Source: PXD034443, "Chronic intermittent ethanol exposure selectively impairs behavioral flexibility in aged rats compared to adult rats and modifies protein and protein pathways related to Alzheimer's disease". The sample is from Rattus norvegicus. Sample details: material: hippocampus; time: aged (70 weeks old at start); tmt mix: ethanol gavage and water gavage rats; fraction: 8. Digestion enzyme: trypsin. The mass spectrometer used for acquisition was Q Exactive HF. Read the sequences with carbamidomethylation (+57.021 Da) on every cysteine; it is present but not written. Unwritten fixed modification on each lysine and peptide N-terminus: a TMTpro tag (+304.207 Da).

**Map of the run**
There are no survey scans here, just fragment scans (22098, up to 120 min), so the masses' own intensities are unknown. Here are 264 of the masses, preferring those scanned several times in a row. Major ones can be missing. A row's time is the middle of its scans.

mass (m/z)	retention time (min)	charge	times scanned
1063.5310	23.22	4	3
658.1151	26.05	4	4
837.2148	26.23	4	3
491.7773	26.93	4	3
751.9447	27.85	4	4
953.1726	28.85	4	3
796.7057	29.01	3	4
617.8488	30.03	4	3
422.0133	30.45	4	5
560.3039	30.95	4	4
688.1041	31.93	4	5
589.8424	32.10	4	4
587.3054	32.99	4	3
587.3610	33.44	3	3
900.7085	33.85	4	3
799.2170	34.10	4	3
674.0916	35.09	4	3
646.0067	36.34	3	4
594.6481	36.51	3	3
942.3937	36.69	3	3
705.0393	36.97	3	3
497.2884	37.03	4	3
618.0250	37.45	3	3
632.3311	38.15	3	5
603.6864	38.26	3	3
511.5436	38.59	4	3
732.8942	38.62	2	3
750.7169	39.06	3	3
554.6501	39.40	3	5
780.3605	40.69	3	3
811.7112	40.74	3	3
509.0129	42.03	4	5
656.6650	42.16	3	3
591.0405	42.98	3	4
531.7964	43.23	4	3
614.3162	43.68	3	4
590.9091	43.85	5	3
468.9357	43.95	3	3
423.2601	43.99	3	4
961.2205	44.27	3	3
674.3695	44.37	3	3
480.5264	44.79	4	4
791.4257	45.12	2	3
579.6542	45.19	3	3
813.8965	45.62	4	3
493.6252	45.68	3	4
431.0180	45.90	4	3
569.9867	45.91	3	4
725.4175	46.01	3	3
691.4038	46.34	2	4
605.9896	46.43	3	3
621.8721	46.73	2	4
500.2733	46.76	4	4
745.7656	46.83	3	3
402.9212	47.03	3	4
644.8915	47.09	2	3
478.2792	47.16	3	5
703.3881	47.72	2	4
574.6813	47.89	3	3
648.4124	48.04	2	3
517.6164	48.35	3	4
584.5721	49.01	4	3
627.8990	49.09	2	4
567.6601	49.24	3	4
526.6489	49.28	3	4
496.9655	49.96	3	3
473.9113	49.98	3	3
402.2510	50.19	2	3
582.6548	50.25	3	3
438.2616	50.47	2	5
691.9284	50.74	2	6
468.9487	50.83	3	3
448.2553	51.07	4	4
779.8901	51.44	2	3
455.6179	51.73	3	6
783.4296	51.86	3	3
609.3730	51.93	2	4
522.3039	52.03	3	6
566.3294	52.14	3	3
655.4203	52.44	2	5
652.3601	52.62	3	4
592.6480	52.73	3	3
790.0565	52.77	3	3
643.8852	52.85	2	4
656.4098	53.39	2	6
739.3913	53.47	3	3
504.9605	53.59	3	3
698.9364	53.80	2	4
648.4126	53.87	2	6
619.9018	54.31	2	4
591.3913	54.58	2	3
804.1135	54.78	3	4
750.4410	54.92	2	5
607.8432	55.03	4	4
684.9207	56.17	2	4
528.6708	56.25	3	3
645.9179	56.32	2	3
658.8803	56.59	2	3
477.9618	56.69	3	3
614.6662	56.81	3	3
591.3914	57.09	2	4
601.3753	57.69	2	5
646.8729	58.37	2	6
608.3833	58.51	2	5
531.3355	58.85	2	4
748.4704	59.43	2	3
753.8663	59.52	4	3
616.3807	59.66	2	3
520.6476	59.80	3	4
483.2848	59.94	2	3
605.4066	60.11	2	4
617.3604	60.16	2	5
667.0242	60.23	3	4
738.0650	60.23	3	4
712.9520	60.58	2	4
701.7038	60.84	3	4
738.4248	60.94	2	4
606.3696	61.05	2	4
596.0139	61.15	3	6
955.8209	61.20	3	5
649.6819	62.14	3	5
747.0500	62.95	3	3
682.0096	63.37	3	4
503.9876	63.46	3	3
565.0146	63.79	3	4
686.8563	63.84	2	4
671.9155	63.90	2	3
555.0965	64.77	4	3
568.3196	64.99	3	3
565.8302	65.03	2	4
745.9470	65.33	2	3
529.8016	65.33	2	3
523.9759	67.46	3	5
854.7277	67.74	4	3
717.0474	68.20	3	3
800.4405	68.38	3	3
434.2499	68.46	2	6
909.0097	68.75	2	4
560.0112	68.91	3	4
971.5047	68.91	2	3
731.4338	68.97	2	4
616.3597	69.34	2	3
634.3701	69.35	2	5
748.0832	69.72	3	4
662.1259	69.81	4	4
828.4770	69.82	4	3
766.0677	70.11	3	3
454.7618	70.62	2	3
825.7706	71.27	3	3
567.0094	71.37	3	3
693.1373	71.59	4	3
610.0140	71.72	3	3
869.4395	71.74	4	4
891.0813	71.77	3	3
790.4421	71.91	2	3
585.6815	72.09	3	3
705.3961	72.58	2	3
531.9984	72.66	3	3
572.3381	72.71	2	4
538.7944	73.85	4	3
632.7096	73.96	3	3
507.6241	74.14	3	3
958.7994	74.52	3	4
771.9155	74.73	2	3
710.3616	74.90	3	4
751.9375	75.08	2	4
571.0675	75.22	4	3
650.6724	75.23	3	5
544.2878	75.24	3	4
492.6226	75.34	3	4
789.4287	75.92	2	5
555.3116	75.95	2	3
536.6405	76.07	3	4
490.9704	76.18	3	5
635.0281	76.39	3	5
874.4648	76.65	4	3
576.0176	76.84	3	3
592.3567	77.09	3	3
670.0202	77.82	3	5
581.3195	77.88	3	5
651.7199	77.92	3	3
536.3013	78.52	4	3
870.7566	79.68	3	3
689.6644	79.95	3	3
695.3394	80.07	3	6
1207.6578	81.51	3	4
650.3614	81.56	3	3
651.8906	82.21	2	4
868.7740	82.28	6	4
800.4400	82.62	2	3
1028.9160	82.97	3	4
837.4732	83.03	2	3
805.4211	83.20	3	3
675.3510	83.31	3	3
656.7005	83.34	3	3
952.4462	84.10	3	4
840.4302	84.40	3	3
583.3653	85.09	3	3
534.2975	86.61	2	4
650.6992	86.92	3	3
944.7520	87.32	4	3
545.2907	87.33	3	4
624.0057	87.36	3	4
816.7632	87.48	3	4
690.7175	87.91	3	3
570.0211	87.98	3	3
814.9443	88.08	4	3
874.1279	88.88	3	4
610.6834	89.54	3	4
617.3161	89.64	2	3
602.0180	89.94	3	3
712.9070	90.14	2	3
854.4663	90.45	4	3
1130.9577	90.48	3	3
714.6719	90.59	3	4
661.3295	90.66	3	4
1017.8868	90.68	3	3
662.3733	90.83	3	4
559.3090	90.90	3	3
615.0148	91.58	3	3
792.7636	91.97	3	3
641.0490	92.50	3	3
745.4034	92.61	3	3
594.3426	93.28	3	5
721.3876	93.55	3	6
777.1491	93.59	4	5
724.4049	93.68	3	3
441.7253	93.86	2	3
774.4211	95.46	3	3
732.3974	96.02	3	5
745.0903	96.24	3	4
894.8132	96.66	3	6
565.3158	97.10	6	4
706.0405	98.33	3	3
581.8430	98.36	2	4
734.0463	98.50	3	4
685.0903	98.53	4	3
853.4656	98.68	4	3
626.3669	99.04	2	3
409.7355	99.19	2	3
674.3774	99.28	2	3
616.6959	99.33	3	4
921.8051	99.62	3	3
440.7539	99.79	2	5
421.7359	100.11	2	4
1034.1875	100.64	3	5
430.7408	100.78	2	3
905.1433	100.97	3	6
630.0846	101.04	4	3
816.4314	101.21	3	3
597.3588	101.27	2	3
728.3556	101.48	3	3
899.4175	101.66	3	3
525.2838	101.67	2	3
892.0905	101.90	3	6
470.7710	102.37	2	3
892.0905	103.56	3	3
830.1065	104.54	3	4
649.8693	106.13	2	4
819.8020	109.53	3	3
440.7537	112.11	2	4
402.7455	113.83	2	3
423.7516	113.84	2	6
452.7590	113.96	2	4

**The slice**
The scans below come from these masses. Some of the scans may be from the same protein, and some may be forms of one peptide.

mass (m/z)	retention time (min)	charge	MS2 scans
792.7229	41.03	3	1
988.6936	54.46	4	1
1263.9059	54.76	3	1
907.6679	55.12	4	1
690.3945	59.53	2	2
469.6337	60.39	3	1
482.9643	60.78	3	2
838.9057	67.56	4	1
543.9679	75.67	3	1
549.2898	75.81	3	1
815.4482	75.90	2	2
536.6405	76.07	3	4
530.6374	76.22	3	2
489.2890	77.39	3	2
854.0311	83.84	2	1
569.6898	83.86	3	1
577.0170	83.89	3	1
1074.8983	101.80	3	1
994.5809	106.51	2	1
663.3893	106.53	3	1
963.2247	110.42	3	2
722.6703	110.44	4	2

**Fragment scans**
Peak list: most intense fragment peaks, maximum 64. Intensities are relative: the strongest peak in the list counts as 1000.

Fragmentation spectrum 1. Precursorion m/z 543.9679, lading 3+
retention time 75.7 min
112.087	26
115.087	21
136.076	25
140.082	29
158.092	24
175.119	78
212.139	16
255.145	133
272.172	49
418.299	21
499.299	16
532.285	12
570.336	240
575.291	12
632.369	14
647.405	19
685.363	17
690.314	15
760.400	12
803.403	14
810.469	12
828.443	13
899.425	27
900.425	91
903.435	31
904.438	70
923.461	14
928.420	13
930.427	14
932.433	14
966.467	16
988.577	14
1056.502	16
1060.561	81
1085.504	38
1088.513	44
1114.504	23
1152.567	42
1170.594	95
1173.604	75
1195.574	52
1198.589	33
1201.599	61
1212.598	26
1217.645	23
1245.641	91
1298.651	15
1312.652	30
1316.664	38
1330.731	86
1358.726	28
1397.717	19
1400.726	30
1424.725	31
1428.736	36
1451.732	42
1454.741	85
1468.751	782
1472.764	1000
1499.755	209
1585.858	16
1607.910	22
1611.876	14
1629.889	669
Ion assignments:
| m/z | ion |
|---|---|
| 112.087 | imm. R-NH3 |
| 136.076 | imm. Y |
| 158.092 | y1-NH3 |
| 175.119 | y1 |
| 255.145 | y2-NH3 |
| 272.172 | y2 |
| 418.299 | b1 |
| 499.299 | y5 |
| 570.336 | y6 |
| 647.405 | b3 |
| 690.314 | y7-NH3 |
| 803.403 | y8-NH3 |
| 810.469 | b4 |
| 966.467 | y9-NH3 |
| 1060.561 | b6 |
| 1195.574 | y11-NH3 |
| 1212.598 | y11 |
| 1217.645 | a9 |
| 1245.641 | b9 |
| 1330.731 | a10 |
| 1358.726 | b10 |
| 1629.889 | prec |
Peptide matches: {"ITQYLDAGGIPR and a sodium ion in place of a proton (+21.982 Da), position not fixed by the fragments": "high, 90%"}

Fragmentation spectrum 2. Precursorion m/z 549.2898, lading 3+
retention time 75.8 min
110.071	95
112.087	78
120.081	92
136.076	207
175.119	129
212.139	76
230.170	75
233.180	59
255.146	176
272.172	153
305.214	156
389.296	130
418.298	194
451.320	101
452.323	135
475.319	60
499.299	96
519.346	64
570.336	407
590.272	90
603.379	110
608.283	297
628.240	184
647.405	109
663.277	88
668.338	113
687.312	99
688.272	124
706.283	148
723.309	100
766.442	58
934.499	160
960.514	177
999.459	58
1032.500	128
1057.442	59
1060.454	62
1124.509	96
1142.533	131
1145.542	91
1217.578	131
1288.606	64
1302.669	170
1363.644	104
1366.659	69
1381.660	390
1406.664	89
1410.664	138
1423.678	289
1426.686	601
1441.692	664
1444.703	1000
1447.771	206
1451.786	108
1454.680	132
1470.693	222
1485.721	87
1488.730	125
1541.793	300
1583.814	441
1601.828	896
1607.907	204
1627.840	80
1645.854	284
Relative to scan 1, this peptide measures about 15.97 Da heavier. Shared peaks include that scan's b1, b3, y1, y2, y5 and y6.
Ion assignments:
| m/z | ion |
|---|---|
| 112.087 | imm. R-NH3 |
| 136.076 | imm. Y |
| 175.119 | y1 |
| 255.146 | y2-NH3 |
| 272.172 | y2 |
| 305.214 | whole tag |
| 418.298 | b1 |
| 499.299 | y5 |
| 519.346 | b2 |
| 570.336 | y6 |
| 647.405 | b3 |
| 706.283 | y7-NH3 |
| 723.309 | y7 |
| 999.459 | y9 |
| 1645.854 | prec |
Peptide matches: {"ITQYLDAGGIPR with a calcium ion in place of two protons (+37.947 Da) (unlocalised)": "high, 90%"}

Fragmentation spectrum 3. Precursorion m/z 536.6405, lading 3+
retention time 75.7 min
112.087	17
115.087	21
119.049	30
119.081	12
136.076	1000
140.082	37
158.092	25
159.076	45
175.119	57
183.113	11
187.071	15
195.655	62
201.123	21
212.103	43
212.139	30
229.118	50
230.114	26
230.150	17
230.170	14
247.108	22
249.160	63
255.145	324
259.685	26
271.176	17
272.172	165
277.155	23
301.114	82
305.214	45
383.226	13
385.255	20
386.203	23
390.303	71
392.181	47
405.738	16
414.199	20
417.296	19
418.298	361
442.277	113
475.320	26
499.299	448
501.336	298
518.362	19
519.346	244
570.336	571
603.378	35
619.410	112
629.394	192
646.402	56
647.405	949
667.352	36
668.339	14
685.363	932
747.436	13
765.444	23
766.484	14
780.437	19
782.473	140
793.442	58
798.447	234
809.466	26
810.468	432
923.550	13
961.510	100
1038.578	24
Relative to scan 1, the neutral mass is about 21.98 Da lighter. Recurring here: that scan's b1, b3, b4, y1, y2, y5 and y6. Moved by the same mass: scan 1's b6 to 1038.578.
Ion assignments:
| m/z | ion |
|---|---|
| 112.087 | imm. R-NH3 |
| 136.076 | imm. Y |
| 158.092 | y1-NH3 |
| 159.076 | int(DA-CO) |
| 175.119 | y1 |
| 187.071 | int(DA) |
| 201.123 | int(LD-CO) |
| 212.103 | int(TQ-H2O) |
| 229.118 | int(LD) |
| 230.114 | int(TQ) |
| 255.145 | y2-NH3 |
| 272.172 | y2 |
| 277.155 | y6-NH3²⁺ |
| 301.114 | int(DAGG) |
| 305.214 | whole tag |
| 385.255 | y3 |
| 390.303 | a1 |
| 392.181 | int(YLD) |
| 418.298 | b1 |
| 442.277 | y4 |
| 499.299 | y5 |
| 501.336 | b2-H2O |
| 519.346 | b2 |
| 570.336 | y6 |
| 619.410 | a3 |
| 629.394 | b3-H2O |
| 647.405 | b3 |
| 667.352 | y7-H2O |
| 668.339 | y7-NH3 |
| 685.363 | y7 |
| 780.437 | y8-H2O |
| 782.473 | a4 |
| 793.442 | b4-NH3 |
| 798.447 | y8 |
| 810.468 | b4 |
| 923.550 | b5 |
| 961.510 | y9 |
| 1038.578 | b6 |
Peptide matches: {"ITQYLDAGGIPR": "very high, 99%"}

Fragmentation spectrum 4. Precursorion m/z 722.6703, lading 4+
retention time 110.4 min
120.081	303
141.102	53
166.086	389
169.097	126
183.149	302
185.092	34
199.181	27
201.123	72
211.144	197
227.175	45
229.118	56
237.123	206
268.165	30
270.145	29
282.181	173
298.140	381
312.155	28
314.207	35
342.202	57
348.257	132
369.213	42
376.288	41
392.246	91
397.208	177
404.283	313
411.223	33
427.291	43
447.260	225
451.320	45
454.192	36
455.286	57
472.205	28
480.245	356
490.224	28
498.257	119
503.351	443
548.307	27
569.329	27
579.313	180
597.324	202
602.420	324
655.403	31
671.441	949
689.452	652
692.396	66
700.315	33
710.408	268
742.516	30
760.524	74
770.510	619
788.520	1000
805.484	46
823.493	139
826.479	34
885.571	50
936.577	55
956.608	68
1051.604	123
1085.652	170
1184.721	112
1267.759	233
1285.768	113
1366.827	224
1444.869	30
Ion assignments:
| m/z | ion |
|---|---|
| 120.081 | imm. F |
| 141.102 | int(PA-CO) |
| 166.086 | y1 |
| 169.097 | int(PA) |
| 183.149 | int(PI-CO) |
| 199.181 | int(IL-CO) |
| 201.123 | int(VT) |
| 211.144 | int(PI) |
| 227.175 | int(IL) |
| 229.118 | int(EV) |
| 237.123 | y2 |
| 268.165 | int(VPA) |
| 282.181 | int(PIA) |
| 298.140 | int(PAE) |
| 314.207 | int(TVI) |
| 342.202 | int(LLD) |
| 376.288 | a1 |
| 397.208 | int(VPAE) |
| 404.283 | b1 |
| 427.291 | int(TVIL) |
| 447.260 | y4 |
| 455.286 | int(ILLD) |
| 498.257 | int(PAEVT) |
| 503.351 | b2 |
| 548.307 | y5 |
| 597.324 | int(PAEVTV) |
| 602.420 | b3 |
| 671.441 | b4-H2O |
| 689.452 | b4 |
| 760.524 | a5 |
| 770.510 | b5-H2O |
| 788.520 | b5 |
| 885.571 | b6 |
| 956.608 | b7 |
| 1085.652 | b8 |
| 1184.721 | b9 |
| 1267.759 | b10-H2O |
| 1285.768 | b10 |
| 1366.827 | b11-H2O |
Peptide matches: {"VVVSVPAEVTVILLDIEGTTTPIAF": "very high, 99%"}

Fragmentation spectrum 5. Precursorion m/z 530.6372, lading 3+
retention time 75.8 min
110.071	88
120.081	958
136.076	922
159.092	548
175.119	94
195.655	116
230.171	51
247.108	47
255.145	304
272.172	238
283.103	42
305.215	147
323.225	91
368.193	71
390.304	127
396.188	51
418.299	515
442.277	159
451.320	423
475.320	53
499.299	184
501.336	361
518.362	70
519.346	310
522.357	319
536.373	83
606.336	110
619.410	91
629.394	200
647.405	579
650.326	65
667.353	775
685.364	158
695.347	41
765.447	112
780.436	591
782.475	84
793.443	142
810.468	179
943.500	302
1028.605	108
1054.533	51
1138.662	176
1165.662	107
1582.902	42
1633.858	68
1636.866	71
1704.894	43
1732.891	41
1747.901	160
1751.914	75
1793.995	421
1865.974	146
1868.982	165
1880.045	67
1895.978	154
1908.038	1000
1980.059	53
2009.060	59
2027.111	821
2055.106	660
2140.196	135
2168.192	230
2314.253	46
Compared with scan 3, this peptide measures about 18.01 Da lighter. The peaks in common include scan 3's b1, b2, b3, b4, y1, y2, y4 and y5. Shifted by that mass: that scan's y7 to 667.353, y8 to 780.436, y9 to 943.500.
Ion assignments:
| m/z | ion |
|---|---|
| 136.076 | imm. Y |
| 175.119 | y1 |
| 255.145 | y2-NH3 |
| 272.172 | y2 |
| 283.103 | int(D[Dehydrated]AGG) |
| 305.215 | whole tag |
| 390.304 | a1 |
| 418.299 | b1 |
| 442.277 | y4 |
| 499.299 | y5 |
| 501.336 | b2-H2O |
| 519.346 | b2 |
| 619.410 | a3 |
| 629.394 | b3-H2O |
| 647.405 | b3 |
| 650.326 | y7-NH3 |
| 667.353 | y7 |
| 780.436 | y8 |
| 782.475 | a4 |
| 793.443 | b4-NH3 |
| 810.468 | b4 |
| 943.500 | y9 |
| 1054.533 | y10-NH3 |
Peptide matches: {"ITQYLD[Dehydrated]AGGIPR": "high, 90%"}

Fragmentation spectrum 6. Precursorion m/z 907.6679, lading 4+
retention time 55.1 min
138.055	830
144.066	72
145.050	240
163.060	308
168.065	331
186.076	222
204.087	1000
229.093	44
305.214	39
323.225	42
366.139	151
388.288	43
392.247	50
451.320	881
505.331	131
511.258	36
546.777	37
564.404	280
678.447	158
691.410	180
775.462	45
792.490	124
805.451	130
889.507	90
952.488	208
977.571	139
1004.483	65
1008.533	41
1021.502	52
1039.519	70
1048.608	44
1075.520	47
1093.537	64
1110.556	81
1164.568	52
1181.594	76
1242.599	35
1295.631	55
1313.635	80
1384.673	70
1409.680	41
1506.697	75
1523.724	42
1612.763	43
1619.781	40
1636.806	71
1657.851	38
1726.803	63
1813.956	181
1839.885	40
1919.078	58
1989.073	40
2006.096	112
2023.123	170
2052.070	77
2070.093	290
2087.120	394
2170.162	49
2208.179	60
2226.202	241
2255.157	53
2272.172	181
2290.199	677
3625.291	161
Ion assignments:
| m/z | ion |
|---|---|
| 138.055 | oxonium HexNAc fragment |
| 144.066 | oxonium HexNAc fragment |
| 168.065 | oxonium HexNAc-2H2O |
| 186.076 | oxonium HexNAc-H2O |
| 204.087 | oxonium HexNAc |
| 229.093 | int(NN) |
| 305.214 | whole tag |
| 366.139 | oxonium HexHexNAc |
| 392.247 | b1 |
| 451.320 | y1 |
| 505.331 | b2 |
| 564.404 | y2 |
| 678.447 | y3 |
| 691.410 | b3 |
| 775.462 | y4-NH3 |
| 792.490 | y4 |
| 805.451 | b4 |
| 889.507 | y5-NH3 |
| 952.488 | b5 |
| 977.571 | y6 |
| 1021.502 | b6-H2O |
| 1039.519 | b6 |
| 1048.608 | y7 |
| 1093.537 | b7-NH3 |
| 1110.556 | b7 |
| 1164.568 | b8-NH3 |
| 1181.594 | b8 |
| 1295.631 | b9 |
| 1409.680 | b10 |
| 1506.697 | b11-NH3 |
| 1523.724 | b11 |
| 1619.781 | b12-NH3 |
| 1636.806 | b12 |
| 2087.120 | Y0 |
| 2290.199 | Y1 |
Peptide matches: {"SLWN[Glycan:HexNAc2Hex7]M[Oxidation]SAANNNIK": "high, 90%"}

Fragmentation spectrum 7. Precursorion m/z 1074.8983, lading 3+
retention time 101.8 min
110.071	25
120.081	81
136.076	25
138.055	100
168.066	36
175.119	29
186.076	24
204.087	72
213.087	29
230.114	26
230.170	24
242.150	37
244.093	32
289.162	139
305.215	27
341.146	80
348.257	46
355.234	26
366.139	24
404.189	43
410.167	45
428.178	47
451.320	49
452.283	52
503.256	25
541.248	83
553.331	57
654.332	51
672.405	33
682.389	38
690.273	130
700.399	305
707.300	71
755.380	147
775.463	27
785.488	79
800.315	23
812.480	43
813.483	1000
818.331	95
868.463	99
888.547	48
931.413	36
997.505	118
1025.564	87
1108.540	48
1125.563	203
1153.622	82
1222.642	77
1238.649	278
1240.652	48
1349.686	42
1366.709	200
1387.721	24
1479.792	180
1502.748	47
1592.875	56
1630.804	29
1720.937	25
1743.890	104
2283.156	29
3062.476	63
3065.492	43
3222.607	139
Ion assignments:
| m/z | ion |
|---|---|
| 110.071 | imm. H |
| 120.081 | imm. F |
| 175.119 | y1 |
| 213.087 | int(PD) |
| 242.150 | int(QL) |
| 244.093 | int(DQ) |
| 289.162 | y2 |
| 305.215 | whole tag |
| 341.146 | int(PDQ) |
| 355.234 | int(QLL) |
| 404.189 | y3 |
| 428.178 | int(PDQS) |
| 452.283 | b1 |
| 541.248 | y4 |
| 553.331 | b2 |
| 654.332 | y5 |
| 672.405 | a3 |
| 682.389 | b3-H2O |
| 690.273 | int(PDQSFD) |
| 700.399 | b3 |
| 755.380 | y6 |
| 785.488 | a4 |
| 813.483 | b4 |
| 868.463 | y7 |
| 997.505 | y8 |
| 1025.564 | b6 |
| 1108.540 | y9-NH3 |
| 1125.563 | y9 |
| 1153.622 | b7 |
| 1222.642 | b8-H2O |
| 1238.649 | y10 |
| 1240.652 | b8 |
| 1349.686 | y11-NH3 |
| 1366.709 | y11 |
| 1387.721 | b9 |
| 1479.792 | y12 |
| 1502.748 | b10 |
| 1592.875 | y13 |
| 1630.804 | b11 |
| 1720.937 | y14 |
| 1743.890 | b12 |
Peptide matches: {"FTFIPDQSFDQLLQLQEITLHN[Deamidated]NR": "very high, 98%"}

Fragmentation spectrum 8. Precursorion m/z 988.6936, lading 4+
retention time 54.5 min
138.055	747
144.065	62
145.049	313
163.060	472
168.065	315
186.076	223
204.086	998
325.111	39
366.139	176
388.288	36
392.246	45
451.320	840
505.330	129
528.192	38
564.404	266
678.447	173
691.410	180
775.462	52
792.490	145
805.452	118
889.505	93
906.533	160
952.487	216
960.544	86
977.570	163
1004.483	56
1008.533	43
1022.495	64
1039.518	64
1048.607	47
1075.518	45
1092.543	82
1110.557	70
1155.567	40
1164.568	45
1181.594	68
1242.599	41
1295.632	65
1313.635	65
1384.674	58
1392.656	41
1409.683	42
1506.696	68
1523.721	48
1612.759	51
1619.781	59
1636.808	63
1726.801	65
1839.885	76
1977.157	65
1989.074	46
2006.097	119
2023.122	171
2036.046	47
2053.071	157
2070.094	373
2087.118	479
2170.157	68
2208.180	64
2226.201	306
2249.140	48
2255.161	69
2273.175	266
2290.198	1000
Ion assignments:
| m/z | ion |
|---|---|
| 138.055 | oxonium HexNAc fragment |
| 144.065 | oxonium HexNAc fragment |
| 168.065 | oxonium HexNAc-2H2O |
| 186.076 | oxonium HexNAc-H2O |
| 204.086 | oxonium HexNAc |
| 366.139 | oxonium HexHexNAc |
| 392.246 | b1 |
| 451.320 | y1 |
| 505.330 | b2 |
| 528.192 | oxonium Hex2HexNAc |
| 564.404 | y2 |
| 678.447 | y3 |
| 691.410 | b3 |
| 775.462 | y4-NH3 |
| 792.490 | y4 |
| 805.452 | b4 |
| 889.505 | y5-NH3 |
| 906.533 | y5 |
| 952.487 | b5 |
| 960.544 | y6-NH3 |
| 977.570 | y6 |
| 1022.495 | b6-NH3 |
| 1039.518 | b6 |
| 1048.607 | y7 |
| 1092.543 | b7-H2O |
| 1110.557 | b7 |
| 1164.568 | b8-NH3 |
| 1181.594 | b8 |
| 1295.632 | b9 |
| 1392.656 | b10-NH3 |
| 1409.683 | b10 |
| 1506.696 | b11-NH3 |
| 1523.721 | b11 |
| 1619.781 | b12-NH3 |
| 1636.808 | b12 |
| 2087.118 | Y0 |
| 2290.198 | Y1 |
Peptide matches: {"SLWN[Glycan:HexNAc2Hex9]M[Oxidation]SAANNNIK": "high, 90%"}

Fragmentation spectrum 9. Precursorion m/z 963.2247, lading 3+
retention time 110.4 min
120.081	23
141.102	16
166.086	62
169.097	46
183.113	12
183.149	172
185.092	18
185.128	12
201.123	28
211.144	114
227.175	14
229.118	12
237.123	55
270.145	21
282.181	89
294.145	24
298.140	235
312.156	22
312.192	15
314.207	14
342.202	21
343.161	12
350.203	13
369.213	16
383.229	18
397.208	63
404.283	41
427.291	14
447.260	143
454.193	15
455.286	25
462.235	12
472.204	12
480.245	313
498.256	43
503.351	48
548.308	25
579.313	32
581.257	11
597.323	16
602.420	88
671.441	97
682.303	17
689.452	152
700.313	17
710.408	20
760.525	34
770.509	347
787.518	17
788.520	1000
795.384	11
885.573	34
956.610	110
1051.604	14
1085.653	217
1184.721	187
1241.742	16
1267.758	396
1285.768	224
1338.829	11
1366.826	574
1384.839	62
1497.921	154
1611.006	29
The same neutral mass as scan 4, in a different charge state and at about the same time. Shared peaks include scan 4's b7, b8, b9, b10, y1, y2, y4 and y5.
Ion assignments:
| m/z | ion |
|---|---|
| 120.081 | imm. F |
| 141.102 | int(PA-CO) |
| 166.086 | y1 |
| 169.097 | int(PA) |
| 183.113 | int(VT-H2O) |
| 183.149 | int(PI-CO) |
| 185.128 | int(IA) |
| 201.123 | int(VT) |
| 211.144 | int(PI) |
| 227.175 | int(IL) |
| 229.118 | int(EV) |
| 237.123 | y2 |
| 282.181 | int(PIA) |
| 298.140 | int(PAE) |
| 312.192 | int(TPI) |
| 314.207 | int(TVI) |
| 342.202 | int(LLD) |
| 383.229 | int(VSVP) |
| 397.208 | int(VPAE) |
| 404.283 | b1 |
| 427.291 | int(TVIL) |
| 447.260 | y4 |
| 455.286 | int(ILLD) |
| 498.256 | int(PAEVT) |
| 503.351 | b2 |
| 548.308 | y5 |
| 597.323 | int(PAEVTV) |
| 602.420 | b3 |
| 671.441 | b4-H2O |
| 689.452 | b4 |
| 760.525 | a5 |
| 770.509 | b5-H2O |
| 788.520 | b5 |
| 885.573 | b6 |
| 956.610 | b7 |
| 1085.653 | b8 |
| 1184.721 | b9 |
| 1267.758 | b10-H2O |
| 1285.768 | b10 |
| 1366.826 | b11-H2O |
| 1384.839 | b11 |
| 1497.921 | b12 |
| 1611.006 | b13 |
Peptide matches: {"VVVSVPAEVTVILLDIEGTTTPIAF": "very high, 99%"}

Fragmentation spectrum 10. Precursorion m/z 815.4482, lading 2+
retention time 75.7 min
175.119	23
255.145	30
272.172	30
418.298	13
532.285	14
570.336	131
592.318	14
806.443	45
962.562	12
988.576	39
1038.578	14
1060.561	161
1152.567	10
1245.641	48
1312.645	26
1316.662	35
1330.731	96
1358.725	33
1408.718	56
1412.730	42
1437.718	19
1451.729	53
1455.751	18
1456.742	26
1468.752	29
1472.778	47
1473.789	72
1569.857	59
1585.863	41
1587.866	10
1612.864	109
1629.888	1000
Ion assignments:
| m/z | ion |
|---|---|
| 175.119 | y1 |
| 255.145 | y2-NH3 |
| 272.172 | y2 |
| 418.298 | b1 |
| 570.336 | y6 |
| 806.443 | prec-H2O²⁺ |
| 1060.561 | b6 |
| 1245.641 | b9 |
| 1330.731 | a10 |
| 1358.725 | b10 |
| 1629.888 | prec |
Peptide matches: {"ITQYLDAGGIPR with a sodium ion in place of a proton (+21.982 Da); the site is not settled": "low, 40%"}

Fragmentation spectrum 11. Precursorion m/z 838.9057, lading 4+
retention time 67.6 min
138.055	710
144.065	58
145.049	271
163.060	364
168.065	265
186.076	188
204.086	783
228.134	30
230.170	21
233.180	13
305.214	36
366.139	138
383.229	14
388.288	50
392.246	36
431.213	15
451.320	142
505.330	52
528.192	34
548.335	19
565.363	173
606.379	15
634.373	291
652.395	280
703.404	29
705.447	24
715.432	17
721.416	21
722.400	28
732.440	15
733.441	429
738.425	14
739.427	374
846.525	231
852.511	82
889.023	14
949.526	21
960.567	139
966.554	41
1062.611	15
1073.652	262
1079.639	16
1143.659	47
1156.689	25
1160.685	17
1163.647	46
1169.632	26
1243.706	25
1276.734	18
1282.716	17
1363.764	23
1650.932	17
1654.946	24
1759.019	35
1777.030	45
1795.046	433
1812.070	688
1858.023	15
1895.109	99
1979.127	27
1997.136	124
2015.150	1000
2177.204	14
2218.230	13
Ion assignments:
| m/z | ion |
|---|---|
| 138.055 | oxonium HexNAc fragment |
| 144.065 | oxonium HexNAc fragment |
| 168.065 | oxonium HexNAc-2H2O |
| 186.076 | oxonium HexNAc-H2O |
| 204.086 | oxonium HexNAc |
| 228.134 | int(LN) |
| 305.214 | whole tag |
| 366.139 | oxonium HexHexNAc |
| 392.246 | b1 |
| 451.320 | y1 |
| 505.330 | b2 |
| 528.192 | oxonium Hex2HexNAc |
| 548.335 | y2-NH3 |
| 565.363 | y2 |
| 606.379 | a3 |
| 634.373 | b3 |
| 652.395 | y3 |
| 705.447 | a4 |
| 715.432 | b4-H2O |
| 721.416 | y4-H2O |
| 722.400 | y4-NH3 |
| 733.441 | b4 |
| 739.427 | y4 |
| 846.525 | b5 |
| 852.511 | y5 |
| 949.526 | y6-NH3 |
| 960.567 | b6 |
| 966.554 | y6 |
| 1062.611 | y7-NH3 |
| 1073.652 | b7 |
| 1079.639 | y7 |
| 1143.659 | b8-NH3 |
| 1160.685 | b8 |
| 1812.070 | Y0 |
| 2015.150 | Y1 |
| 2218.230 | Y2 |
Peptide matches: {"SLEVLN[Glycan:HexNAc2Hex7]LSSNK": "high, 90%"}

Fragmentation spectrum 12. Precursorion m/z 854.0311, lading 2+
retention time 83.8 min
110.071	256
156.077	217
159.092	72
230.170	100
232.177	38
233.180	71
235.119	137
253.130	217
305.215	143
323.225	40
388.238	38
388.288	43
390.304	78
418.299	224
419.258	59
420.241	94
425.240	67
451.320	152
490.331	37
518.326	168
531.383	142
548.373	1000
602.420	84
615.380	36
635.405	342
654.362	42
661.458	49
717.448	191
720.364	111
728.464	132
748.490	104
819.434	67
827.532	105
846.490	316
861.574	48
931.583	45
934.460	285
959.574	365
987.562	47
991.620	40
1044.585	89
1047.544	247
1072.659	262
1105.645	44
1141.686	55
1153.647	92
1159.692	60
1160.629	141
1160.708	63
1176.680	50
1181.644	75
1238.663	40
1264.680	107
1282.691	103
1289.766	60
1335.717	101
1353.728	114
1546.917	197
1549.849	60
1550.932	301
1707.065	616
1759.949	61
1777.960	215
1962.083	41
Ion assignments:
| m/z | ion |
|---|---|
| 305.215 | whole tag |
| 390.304 | a1 |
| 418.299 | b1 |
| 451.320 | y1 |
| 531.383 | b2 |
| 548.373 | y2 |
| 602.420 | b3 |
| 635.405 | y3 |
| 717.448 | b4 |
| 748.490 | y4 |
| 846.490 | b5 |
| 861.574 | y5 |
| 931.583 | a6 |
| 959.574 | b6 |
| 1072.659 | b7 |
| 1105.645 | y7 |
| 1141.686 | b8-H2O |
| 1159.692 | b8 |
| 1176.680 | y8 |
| 1289.766 | y9 |
| 1707.065 | prec |
Peptide matches: {"LLADELISPK": "very high, 99%"}

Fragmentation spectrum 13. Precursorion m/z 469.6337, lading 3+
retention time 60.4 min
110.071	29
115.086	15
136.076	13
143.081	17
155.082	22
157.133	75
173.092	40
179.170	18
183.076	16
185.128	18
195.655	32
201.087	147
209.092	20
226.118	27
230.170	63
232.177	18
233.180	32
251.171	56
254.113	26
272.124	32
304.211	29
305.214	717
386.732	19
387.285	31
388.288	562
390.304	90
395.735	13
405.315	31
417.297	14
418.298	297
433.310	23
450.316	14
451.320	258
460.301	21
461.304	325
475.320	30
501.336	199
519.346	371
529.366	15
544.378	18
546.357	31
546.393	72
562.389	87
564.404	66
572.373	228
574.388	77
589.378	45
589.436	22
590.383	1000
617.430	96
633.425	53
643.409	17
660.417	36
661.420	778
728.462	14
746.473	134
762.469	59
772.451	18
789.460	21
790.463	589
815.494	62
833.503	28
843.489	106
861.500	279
Ion assignments: none
Peptide matches: none found

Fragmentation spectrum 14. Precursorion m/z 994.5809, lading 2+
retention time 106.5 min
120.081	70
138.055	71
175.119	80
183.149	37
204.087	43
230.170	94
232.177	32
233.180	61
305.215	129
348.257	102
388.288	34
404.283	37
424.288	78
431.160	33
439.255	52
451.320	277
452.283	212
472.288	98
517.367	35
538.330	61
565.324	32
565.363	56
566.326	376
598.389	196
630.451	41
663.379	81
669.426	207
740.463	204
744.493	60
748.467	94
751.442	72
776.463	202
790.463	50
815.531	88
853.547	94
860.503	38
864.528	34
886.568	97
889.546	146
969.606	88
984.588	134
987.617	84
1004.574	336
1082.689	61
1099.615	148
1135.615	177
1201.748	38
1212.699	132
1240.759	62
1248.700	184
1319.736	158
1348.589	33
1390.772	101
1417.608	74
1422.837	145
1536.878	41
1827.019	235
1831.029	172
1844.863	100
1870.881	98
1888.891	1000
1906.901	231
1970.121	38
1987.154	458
Ion assignments:
| m/z | ion |
|---|---|
| 120.081 | imm. F |
| 305.215 | whole tag |
| 424.288 | a1 |
| 439.255 | int(PILD) |
| 451.320 | y1 |
| 452.283 | b1 |
| 538.330 | a2 |
| 566.326 | b2 |
| 598.389 | y2 |
| 663.379 | b3 |
| 669.426 | y3 |
| 740.463 | y4 |
| 748.467 | a4 |
| 776.463 | b4 |
| 853.547 | y5 |
| 889.546 | b5 |
| 984.588 | y6 |
| 1004.574 | b6 |
| 1099.615 | y7 |
| 1135.615 | b7 |
| 1212.699 | y8 |
| 1248.700 | b8 |
| 1319.736 | b9 |
| 1390.772 | b10 |
| 1422.837 | y10 |
| 1536.878 | y11 |
Peptide matches: {"FNPILDMLAAFK": "very high, 99%"}

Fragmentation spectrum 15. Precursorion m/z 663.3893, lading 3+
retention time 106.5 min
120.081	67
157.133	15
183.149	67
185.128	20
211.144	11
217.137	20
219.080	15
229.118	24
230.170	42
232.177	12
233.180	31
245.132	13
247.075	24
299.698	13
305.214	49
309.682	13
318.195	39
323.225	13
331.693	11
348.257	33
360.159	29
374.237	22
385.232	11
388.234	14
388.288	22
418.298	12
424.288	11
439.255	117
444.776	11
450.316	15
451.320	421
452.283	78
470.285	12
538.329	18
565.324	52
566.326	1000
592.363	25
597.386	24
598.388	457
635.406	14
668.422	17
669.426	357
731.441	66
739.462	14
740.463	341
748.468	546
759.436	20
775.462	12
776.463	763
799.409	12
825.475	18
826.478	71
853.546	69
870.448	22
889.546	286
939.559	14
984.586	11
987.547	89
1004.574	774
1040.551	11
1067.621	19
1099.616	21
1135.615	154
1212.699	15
The same neutral mass as scan 14, at another charge and at about the same time. Shared peaks include scan 14's y1, y2, y3, y4, y5, y6, y7 and y8.
Ion assignments:
| m/z | ion |
|---|---|
| 120.081 | imm. F |
| 157.133 | int(LA-CO) |
| 183.149 | int(PI-CO) |
| 185.128 | int(LA) |
| 211.144 | int(PI) |
| 217.137 | int(ML-CO) |
| 219.080 | int(DM-CO) |
| 229.118 | int(LD) |
| 245.132 | int(ML) |
| 247.075 | int(DM) |
| 299.698 | y2²⁺ |
| 305.214 | whole tag |
| 360.159 | int(LDM) |
| 424.288 | a1 |
| 439.255 | int(PILD) |
| 451.320 | y1 |
| 452.283 | b1 |
| 538.329 | a2 |
| 566.326 | b2 |
| 598.388 | y2 |
| 669.426 | y3 |
| 740.463 | y4 |
| 748.468 | a4 |
| 759.436 | b4-NH3 |
| 776.463 | b4 |
| 853.546 | y5 |
| 889.546 | b5 |
| 984.586 | y6 |
| 987.547 | b6-NH3 |
| 1004.574 | b6 |
| 1099.616 | y7 |
| 1135.615 | b7 |
| 1212.699 | y8 |
Peptide matches: {"FNPILDMLAAFK": "very high, 99%"}

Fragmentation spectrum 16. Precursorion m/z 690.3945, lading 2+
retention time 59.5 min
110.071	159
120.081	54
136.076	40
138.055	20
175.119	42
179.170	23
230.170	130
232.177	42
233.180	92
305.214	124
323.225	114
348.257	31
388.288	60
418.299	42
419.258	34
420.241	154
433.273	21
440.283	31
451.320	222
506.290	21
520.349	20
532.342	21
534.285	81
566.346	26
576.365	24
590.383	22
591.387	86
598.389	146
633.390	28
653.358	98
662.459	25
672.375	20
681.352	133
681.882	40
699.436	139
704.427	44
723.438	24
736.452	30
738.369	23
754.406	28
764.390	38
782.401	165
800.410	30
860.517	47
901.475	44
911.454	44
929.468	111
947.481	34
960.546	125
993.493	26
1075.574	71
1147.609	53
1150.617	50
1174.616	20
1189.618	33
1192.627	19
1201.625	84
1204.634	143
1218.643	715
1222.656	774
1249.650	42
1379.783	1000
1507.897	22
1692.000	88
Ion assignments:
| m/z | ion |
|---|---|
| 120.081 | imm. F |
| 305.214 | whole tag |
| 419.258 | b2 |
| 451.320 | y1 |
| 506.290 | b3 |
| 598.389 | y2 |
| 653.358 | b4 |
| 681.882 | prec-NH3²⁺ |
| 754.406 | a5 |
| 764.390 | b5-H2O |
| 782.401 | b5 |
| 901.475 | a6 |
| 911.454 | b6-H2O |
| 929.468 | b6 |
| 1379.783 | prec |
Peptide matches: {"GGSFEFK": "high, 95%"}

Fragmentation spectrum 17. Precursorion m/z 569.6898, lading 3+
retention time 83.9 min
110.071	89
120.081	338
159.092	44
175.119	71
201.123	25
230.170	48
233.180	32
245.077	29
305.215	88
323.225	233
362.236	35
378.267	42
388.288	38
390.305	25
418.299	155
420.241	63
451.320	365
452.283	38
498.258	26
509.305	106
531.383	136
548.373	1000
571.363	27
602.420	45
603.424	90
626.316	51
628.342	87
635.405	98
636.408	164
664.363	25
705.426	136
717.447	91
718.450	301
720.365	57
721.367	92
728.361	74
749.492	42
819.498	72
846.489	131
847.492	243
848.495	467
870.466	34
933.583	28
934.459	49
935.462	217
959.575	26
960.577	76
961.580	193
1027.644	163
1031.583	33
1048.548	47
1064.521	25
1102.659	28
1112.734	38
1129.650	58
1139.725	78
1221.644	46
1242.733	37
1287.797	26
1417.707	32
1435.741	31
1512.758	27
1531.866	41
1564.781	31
Same neutral mass as scan 12, at another charge and at about the same time. Recurring here: that scan's b2, b3, b4, b5, b6, y1, y2 and y3.
Ion assignments:
| m/z | ion |
|---|---|
| 305.215 | whole tag |
| 390.305 | a1 |
| 418.299 | b1 |
| 451.320 | y1 |
| 531.383 | b2 |
| 548.373 | y2 |
| 602.420 | b3 |
| 635.405 | y3 |
| 717.447 | b4 |
| 846.489 | b5 |
| 959.575 | b6 |
Peptide matches: {"LLADELISPK": "very high, 99%"}

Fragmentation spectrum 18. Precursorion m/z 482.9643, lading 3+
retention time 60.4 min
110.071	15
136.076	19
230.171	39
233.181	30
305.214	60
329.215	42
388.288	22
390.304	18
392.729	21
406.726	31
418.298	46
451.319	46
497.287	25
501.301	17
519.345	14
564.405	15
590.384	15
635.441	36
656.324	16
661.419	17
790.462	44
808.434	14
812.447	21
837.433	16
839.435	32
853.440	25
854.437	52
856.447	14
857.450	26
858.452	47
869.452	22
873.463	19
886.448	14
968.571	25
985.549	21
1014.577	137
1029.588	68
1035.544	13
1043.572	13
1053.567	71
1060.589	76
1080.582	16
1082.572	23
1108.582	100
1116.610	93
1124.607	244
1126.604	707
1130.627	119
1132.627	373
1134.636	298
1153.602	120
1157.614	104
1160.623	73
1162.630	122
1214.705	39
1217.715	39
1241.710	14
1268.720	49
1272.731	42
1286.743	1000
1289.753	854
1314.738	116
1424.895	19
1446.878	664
Ion assignments:
| m/z | ion |
|---|---|
| 305.214 | whole tag |
| 390.304 | a1 |
| 418.298 | b1 |
| 451.319 | y1 |
| 519.345 | b2 |
| 564.405 | y2 |
| 590.384 | b3 |
| 635.441 | y3 |
| 661.419 | b4 |
| 812.447 | b5 |
| 1029.588 | y7 |
| 1446.878 | prec |
Peptide matches: {"ITAAEALK + a sodium ion in place of a proton (+21.982 Da) (site open)": "low, 40%"}

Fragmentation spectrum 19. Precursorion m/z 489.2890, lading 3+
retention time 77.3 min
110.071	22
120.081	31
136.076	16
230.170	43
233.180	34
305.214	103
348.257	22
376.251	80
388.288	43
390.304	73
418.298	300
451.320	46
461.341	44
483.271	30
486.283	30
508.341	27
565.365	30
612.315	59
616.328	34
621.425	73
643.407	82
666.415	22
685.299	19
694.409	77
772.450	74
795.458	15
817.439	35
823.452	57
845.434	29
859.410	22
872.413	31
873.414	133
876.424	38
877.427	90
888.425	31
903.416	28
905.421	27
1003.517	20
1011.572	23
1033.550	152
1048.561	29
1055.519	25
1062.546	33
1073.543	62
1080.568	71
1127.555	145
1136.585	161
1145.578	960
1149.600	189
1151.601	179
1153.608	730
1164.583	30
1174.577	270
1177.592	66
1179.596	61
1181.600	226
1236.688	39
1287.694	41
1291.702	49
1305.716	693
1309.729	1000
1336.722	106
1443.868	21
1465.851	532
Ion assignments:
| m/z | ion |
|---|---|
| 120.081 | imm. F |
| 305.214 | whole tag |
| 390.304 | a1 |
| 418.298 | b1 |
| 451.320 | y1 |
| 508.341 | y2 |
| 565.365 | b2 |
| 621.425 | y3 |
| 666.415 | a3 |
| 694.409 | b3 |
| 772.450 | y4 |
| 817.439 | a4 |
| 845.434 | b4 |
| 1048.561 | y6 |
| 1465.851 | prec |
Peptide matches: {"LFEELGK and a sodium ion in place of a proton (+21.982 Da), position not fixed by the fragments": "low, 40%"}

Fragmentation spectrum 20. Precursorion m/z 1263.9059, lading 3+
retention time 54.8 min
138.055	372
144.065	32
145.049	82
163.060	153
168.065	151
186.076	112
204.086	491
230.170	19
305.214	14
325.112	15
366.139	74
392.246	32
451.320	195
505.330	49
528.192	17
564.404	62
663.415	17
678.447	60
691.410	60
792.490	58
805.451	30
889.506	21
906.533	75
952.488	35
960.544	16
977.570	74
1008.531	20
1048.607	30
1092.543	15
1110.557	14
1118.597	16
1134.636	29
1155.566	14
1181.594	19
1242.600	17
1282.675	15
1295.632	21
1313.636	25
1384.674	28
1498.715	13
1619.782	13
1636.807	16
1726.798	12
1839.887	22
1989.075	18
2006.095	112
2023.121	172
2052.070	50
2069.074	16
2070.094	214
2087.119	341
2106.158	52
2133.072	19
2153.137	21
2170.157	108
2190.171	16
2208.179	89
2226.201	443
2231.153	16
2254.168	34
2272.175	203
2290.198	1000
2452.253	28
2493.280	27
Ion assignments:
| m/z | ion |
|---|---|
| 138.055 | oxonium HexNAc fragment |
| 144.065 | oxonium HexNAc fragment |
| 168.065 | oxonium HexNAc-2H2O |
| 186.076 | oxonium HexNAc-H2O |
| 204.086 | oxonium HexNAc |
| 305.214 | whole tag |
| 366.139 | oxonium HexHexNAc |
| 392.246 | b1 |
| 451.320 | y1 |
| 505.330 | b2 |
| 528.192 | oxonium Hex2HexNAc |
| 564.404 | y2 |
| 663.415 | a3 |
| 678.447 | y3 |
| 691.410 | b3 |
| 792.490 | y4 |
| 805.451 | b4 |
| 889.506 | y5-NH3 |
| 906.533 | y5 |
| 952.488 | b5 |
| 960.544 | y6-NH3 |
| 977.570 | y6 |
| 1048.607 | y7 |
| 1092.543 | b7-H2O |
| 1110.557 | b7 |
| 1181.594 | b8 |
| 1282.675 | y9 |
| 1295.632 | b9 |
| 1619.782 | b12-NH3 |
| 1636.807 | b12 |
| 2087.119 | Y0 |
| 2290.198 | Y1 |
| 2493.280 | Y2 |
Peptide matches: {"SLWN[Glycan:HexNAc2Hex8]M[Oxidation]SAANNNIK": "high, 90%"}

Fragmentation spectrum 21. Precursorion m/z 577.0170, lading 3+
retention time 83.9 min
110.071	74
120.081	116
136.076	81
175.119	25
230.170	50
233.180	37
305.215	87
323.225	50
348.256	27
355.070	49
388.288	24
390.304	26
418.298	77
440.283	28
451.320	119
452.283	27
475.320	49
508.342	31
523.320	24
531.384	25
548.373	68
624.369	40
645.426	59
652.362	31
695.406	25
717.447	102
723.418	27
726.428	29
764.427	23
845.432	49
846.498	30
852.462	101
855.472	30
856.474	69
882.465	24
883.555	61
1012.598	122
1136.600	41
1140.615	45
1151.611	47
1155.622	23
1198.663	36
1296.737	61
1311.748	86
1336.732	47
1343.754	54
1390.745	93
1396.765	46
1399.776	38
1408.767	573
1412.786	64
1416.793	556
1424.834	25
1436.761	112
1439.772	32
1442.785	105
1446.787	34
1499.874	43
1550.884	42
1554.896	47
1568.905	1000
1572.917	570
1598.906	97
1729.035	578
Ion assignments: none
Peptide matches: unidentified

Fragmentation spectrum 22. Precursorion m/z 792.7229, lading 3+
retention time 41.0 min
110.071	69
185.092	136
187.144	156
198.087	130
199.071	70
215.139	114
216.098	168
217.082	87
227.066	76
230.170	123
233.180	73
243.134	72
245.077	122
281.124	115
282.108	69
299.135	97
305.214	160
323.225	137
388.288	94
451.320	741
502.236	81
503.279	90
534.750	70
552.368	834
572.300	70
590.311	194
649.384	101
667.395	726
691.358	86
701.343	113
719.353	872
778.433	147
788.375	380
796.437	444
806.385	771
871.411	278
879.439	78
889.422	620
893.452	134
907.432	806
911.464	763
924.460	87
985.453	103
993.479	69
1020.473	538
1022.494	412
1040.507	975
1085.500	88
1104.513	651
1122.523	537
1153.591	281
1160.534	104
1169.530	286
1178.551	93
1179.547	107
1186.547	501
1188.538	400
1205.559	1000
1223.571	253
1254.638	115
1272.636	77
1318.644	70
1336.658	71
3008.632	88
Ion assignments:
| m/z | ion |
|---|---|
| 187.144 | int(TI-CO) |
| 198.087 | int(TN-H2O) |
| 199.071 | int(SE-H2O) |
| 215.139 | int(TI) |
| 216.098 | int(TN) |
| 217.082 | int(SE) |
| 227.066 | int(ED-H2O) |
| 243.134 | int(IE) |
| 245.077 | int(ED) |
| 305.214 | whole tag |
| 451.320 | y1 |
| 503.279 | b2 |
| 552.368 | y2 |
| 572.300 | b3-H2O |
| 590.311 | b3 |
| 649.384 | y3-H2O |
| 667.395 | y3 |
| 691.358 | a4 |
| 701.343 | b4-H2O |
| 719.353 | b4 |
| 778.433 | y4-H2O |
| 788.375 | b5-H2O |
| 796.437 | y4 |
| 806.385 | b5 |
| 879.439 | a6 |
| 889.422 | b6-H2O |
| 893.452 | y5-H2O |
| 907.432 | b6 |
| 911.464 | y5 |
| 1022.494 | y6-H2O |
| 1040.507 | y6 |
| 1104.513 | b8-H2O |
| 1122.523 | b8 |
| 1153.591 | y7 |
| 1205.559 | b9-H2O |
| 1223.571 | b9 |
| 1254.638 | y8 |
| 1318.644 | b10-H2O |
| 1336.658 | b10 |
Peptide matches: {"ES[Dehydrated]SESTNTTIEDEDTK": "very low, 30%", "ESS[Dehydrated]ESTNTTIEDEDTK": "very low, 30%", "E[Dehydrated]SSESTNTTIEDEDTK": "very low, 25%"}

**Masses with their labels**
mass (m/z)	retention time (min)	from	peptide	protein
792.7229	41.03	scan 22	ES[Dehydrated]SESTNTTIEDEDTK (site uncertain)	Camk2a
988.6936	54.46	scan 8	SLWN[Glycan:HexNAc2Hex9]M[Oxidation]SAANNNIK	Omg
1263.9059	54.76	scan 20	SLWN[Glycan:HexNAc2Hex8]M[Oxidation]SAANNNIK	Omg
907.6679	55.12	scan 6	SLWN[Glycan:HexNAc2Hex7]M[Oxidation]SAANNNIK	Omg
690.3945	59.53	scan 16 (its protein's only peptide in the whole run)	GGSFEFK	Virma (rests on one peptide)
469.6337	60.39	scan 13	no label	-
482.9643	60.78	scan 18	ITAAEALK with a sodium ion in place of a proton (+21.982 Da); the site is not settled (only a guess)	Camk2a, if the peptide is right
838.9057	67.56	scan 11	SLEVLN[Glycan:HexNAc2Hex7]LSSNK	Omg
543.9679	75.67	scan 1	ITQYLDAGGIPR and a sodium ion in place of a proton (+21.982 Da), position not fixed by the fragments	Camk2a
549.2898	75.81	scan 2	ITQYLDAGGIPR plus a calcium ion in place of two protons (+37.947 Da), site not determined	Camk2a
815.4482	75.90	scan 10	ITQYLDAGGIPR + a sodium ion in place of a proton (+21.982 Da) (site open) (only a guess)	Camk2a, if the peptide is right
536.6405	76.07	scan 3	ITQYLDAGGIPR	Camk2a
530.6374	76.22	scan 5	ITQYLD[Dehydrated]AGGIPR	Camk2a
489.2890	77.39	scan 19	LFEELGK and a sodium ion in place of a proton (+21.982 Da), position not fixed by the fragments (only a guess)	Camk2a (or a close relative), if the peptide is right
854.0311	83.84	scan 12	LLADELISPK	Phkb
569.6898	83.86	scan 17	LLADELISPK	Phkb
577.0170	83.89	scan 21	no label	-
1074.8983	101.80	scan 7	FTFIPDQSFDQLLQLQEITLHN[Deamidated]NR	Omg
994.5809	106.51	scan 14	FNPILDMLAAFK	Phkb
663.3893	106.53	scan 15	FNPILDMLAAFK	Phkb
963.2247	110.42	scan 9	VVVSVPAEVTVILLDIEGTTTPIAF	Enoph1
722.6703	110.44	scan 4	VVVSVPAEVTVILLDIEGTTTPIAF	Enoph1

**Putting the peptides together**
- Scans 1, 2, 3, 5 and 22: 2 peptides of Calcium/calmodulin-dependent protein kinase type II subunit alpha (Camk2a, P11275). These scans cover residues 329-344 and 434-445 of its 478 residues. Scans 10, 18 and 19 may belong here too.
- Scans 6, 7, 8, 11 and 20: 3 peptides of Oligodendrocyte-myelin glycoprotein (Omg, F7EYB9). These scans cover residues 103-115, 150-160 and 206-229 of its 443 residues.
- Scans 12, 14, 15 and 17: 2 peptides of Phosphorylase b kinase regulatory subunit (Phkb, Q5RKH5). These scans cover residues 453-462 and 631-642 of its 1100 residues.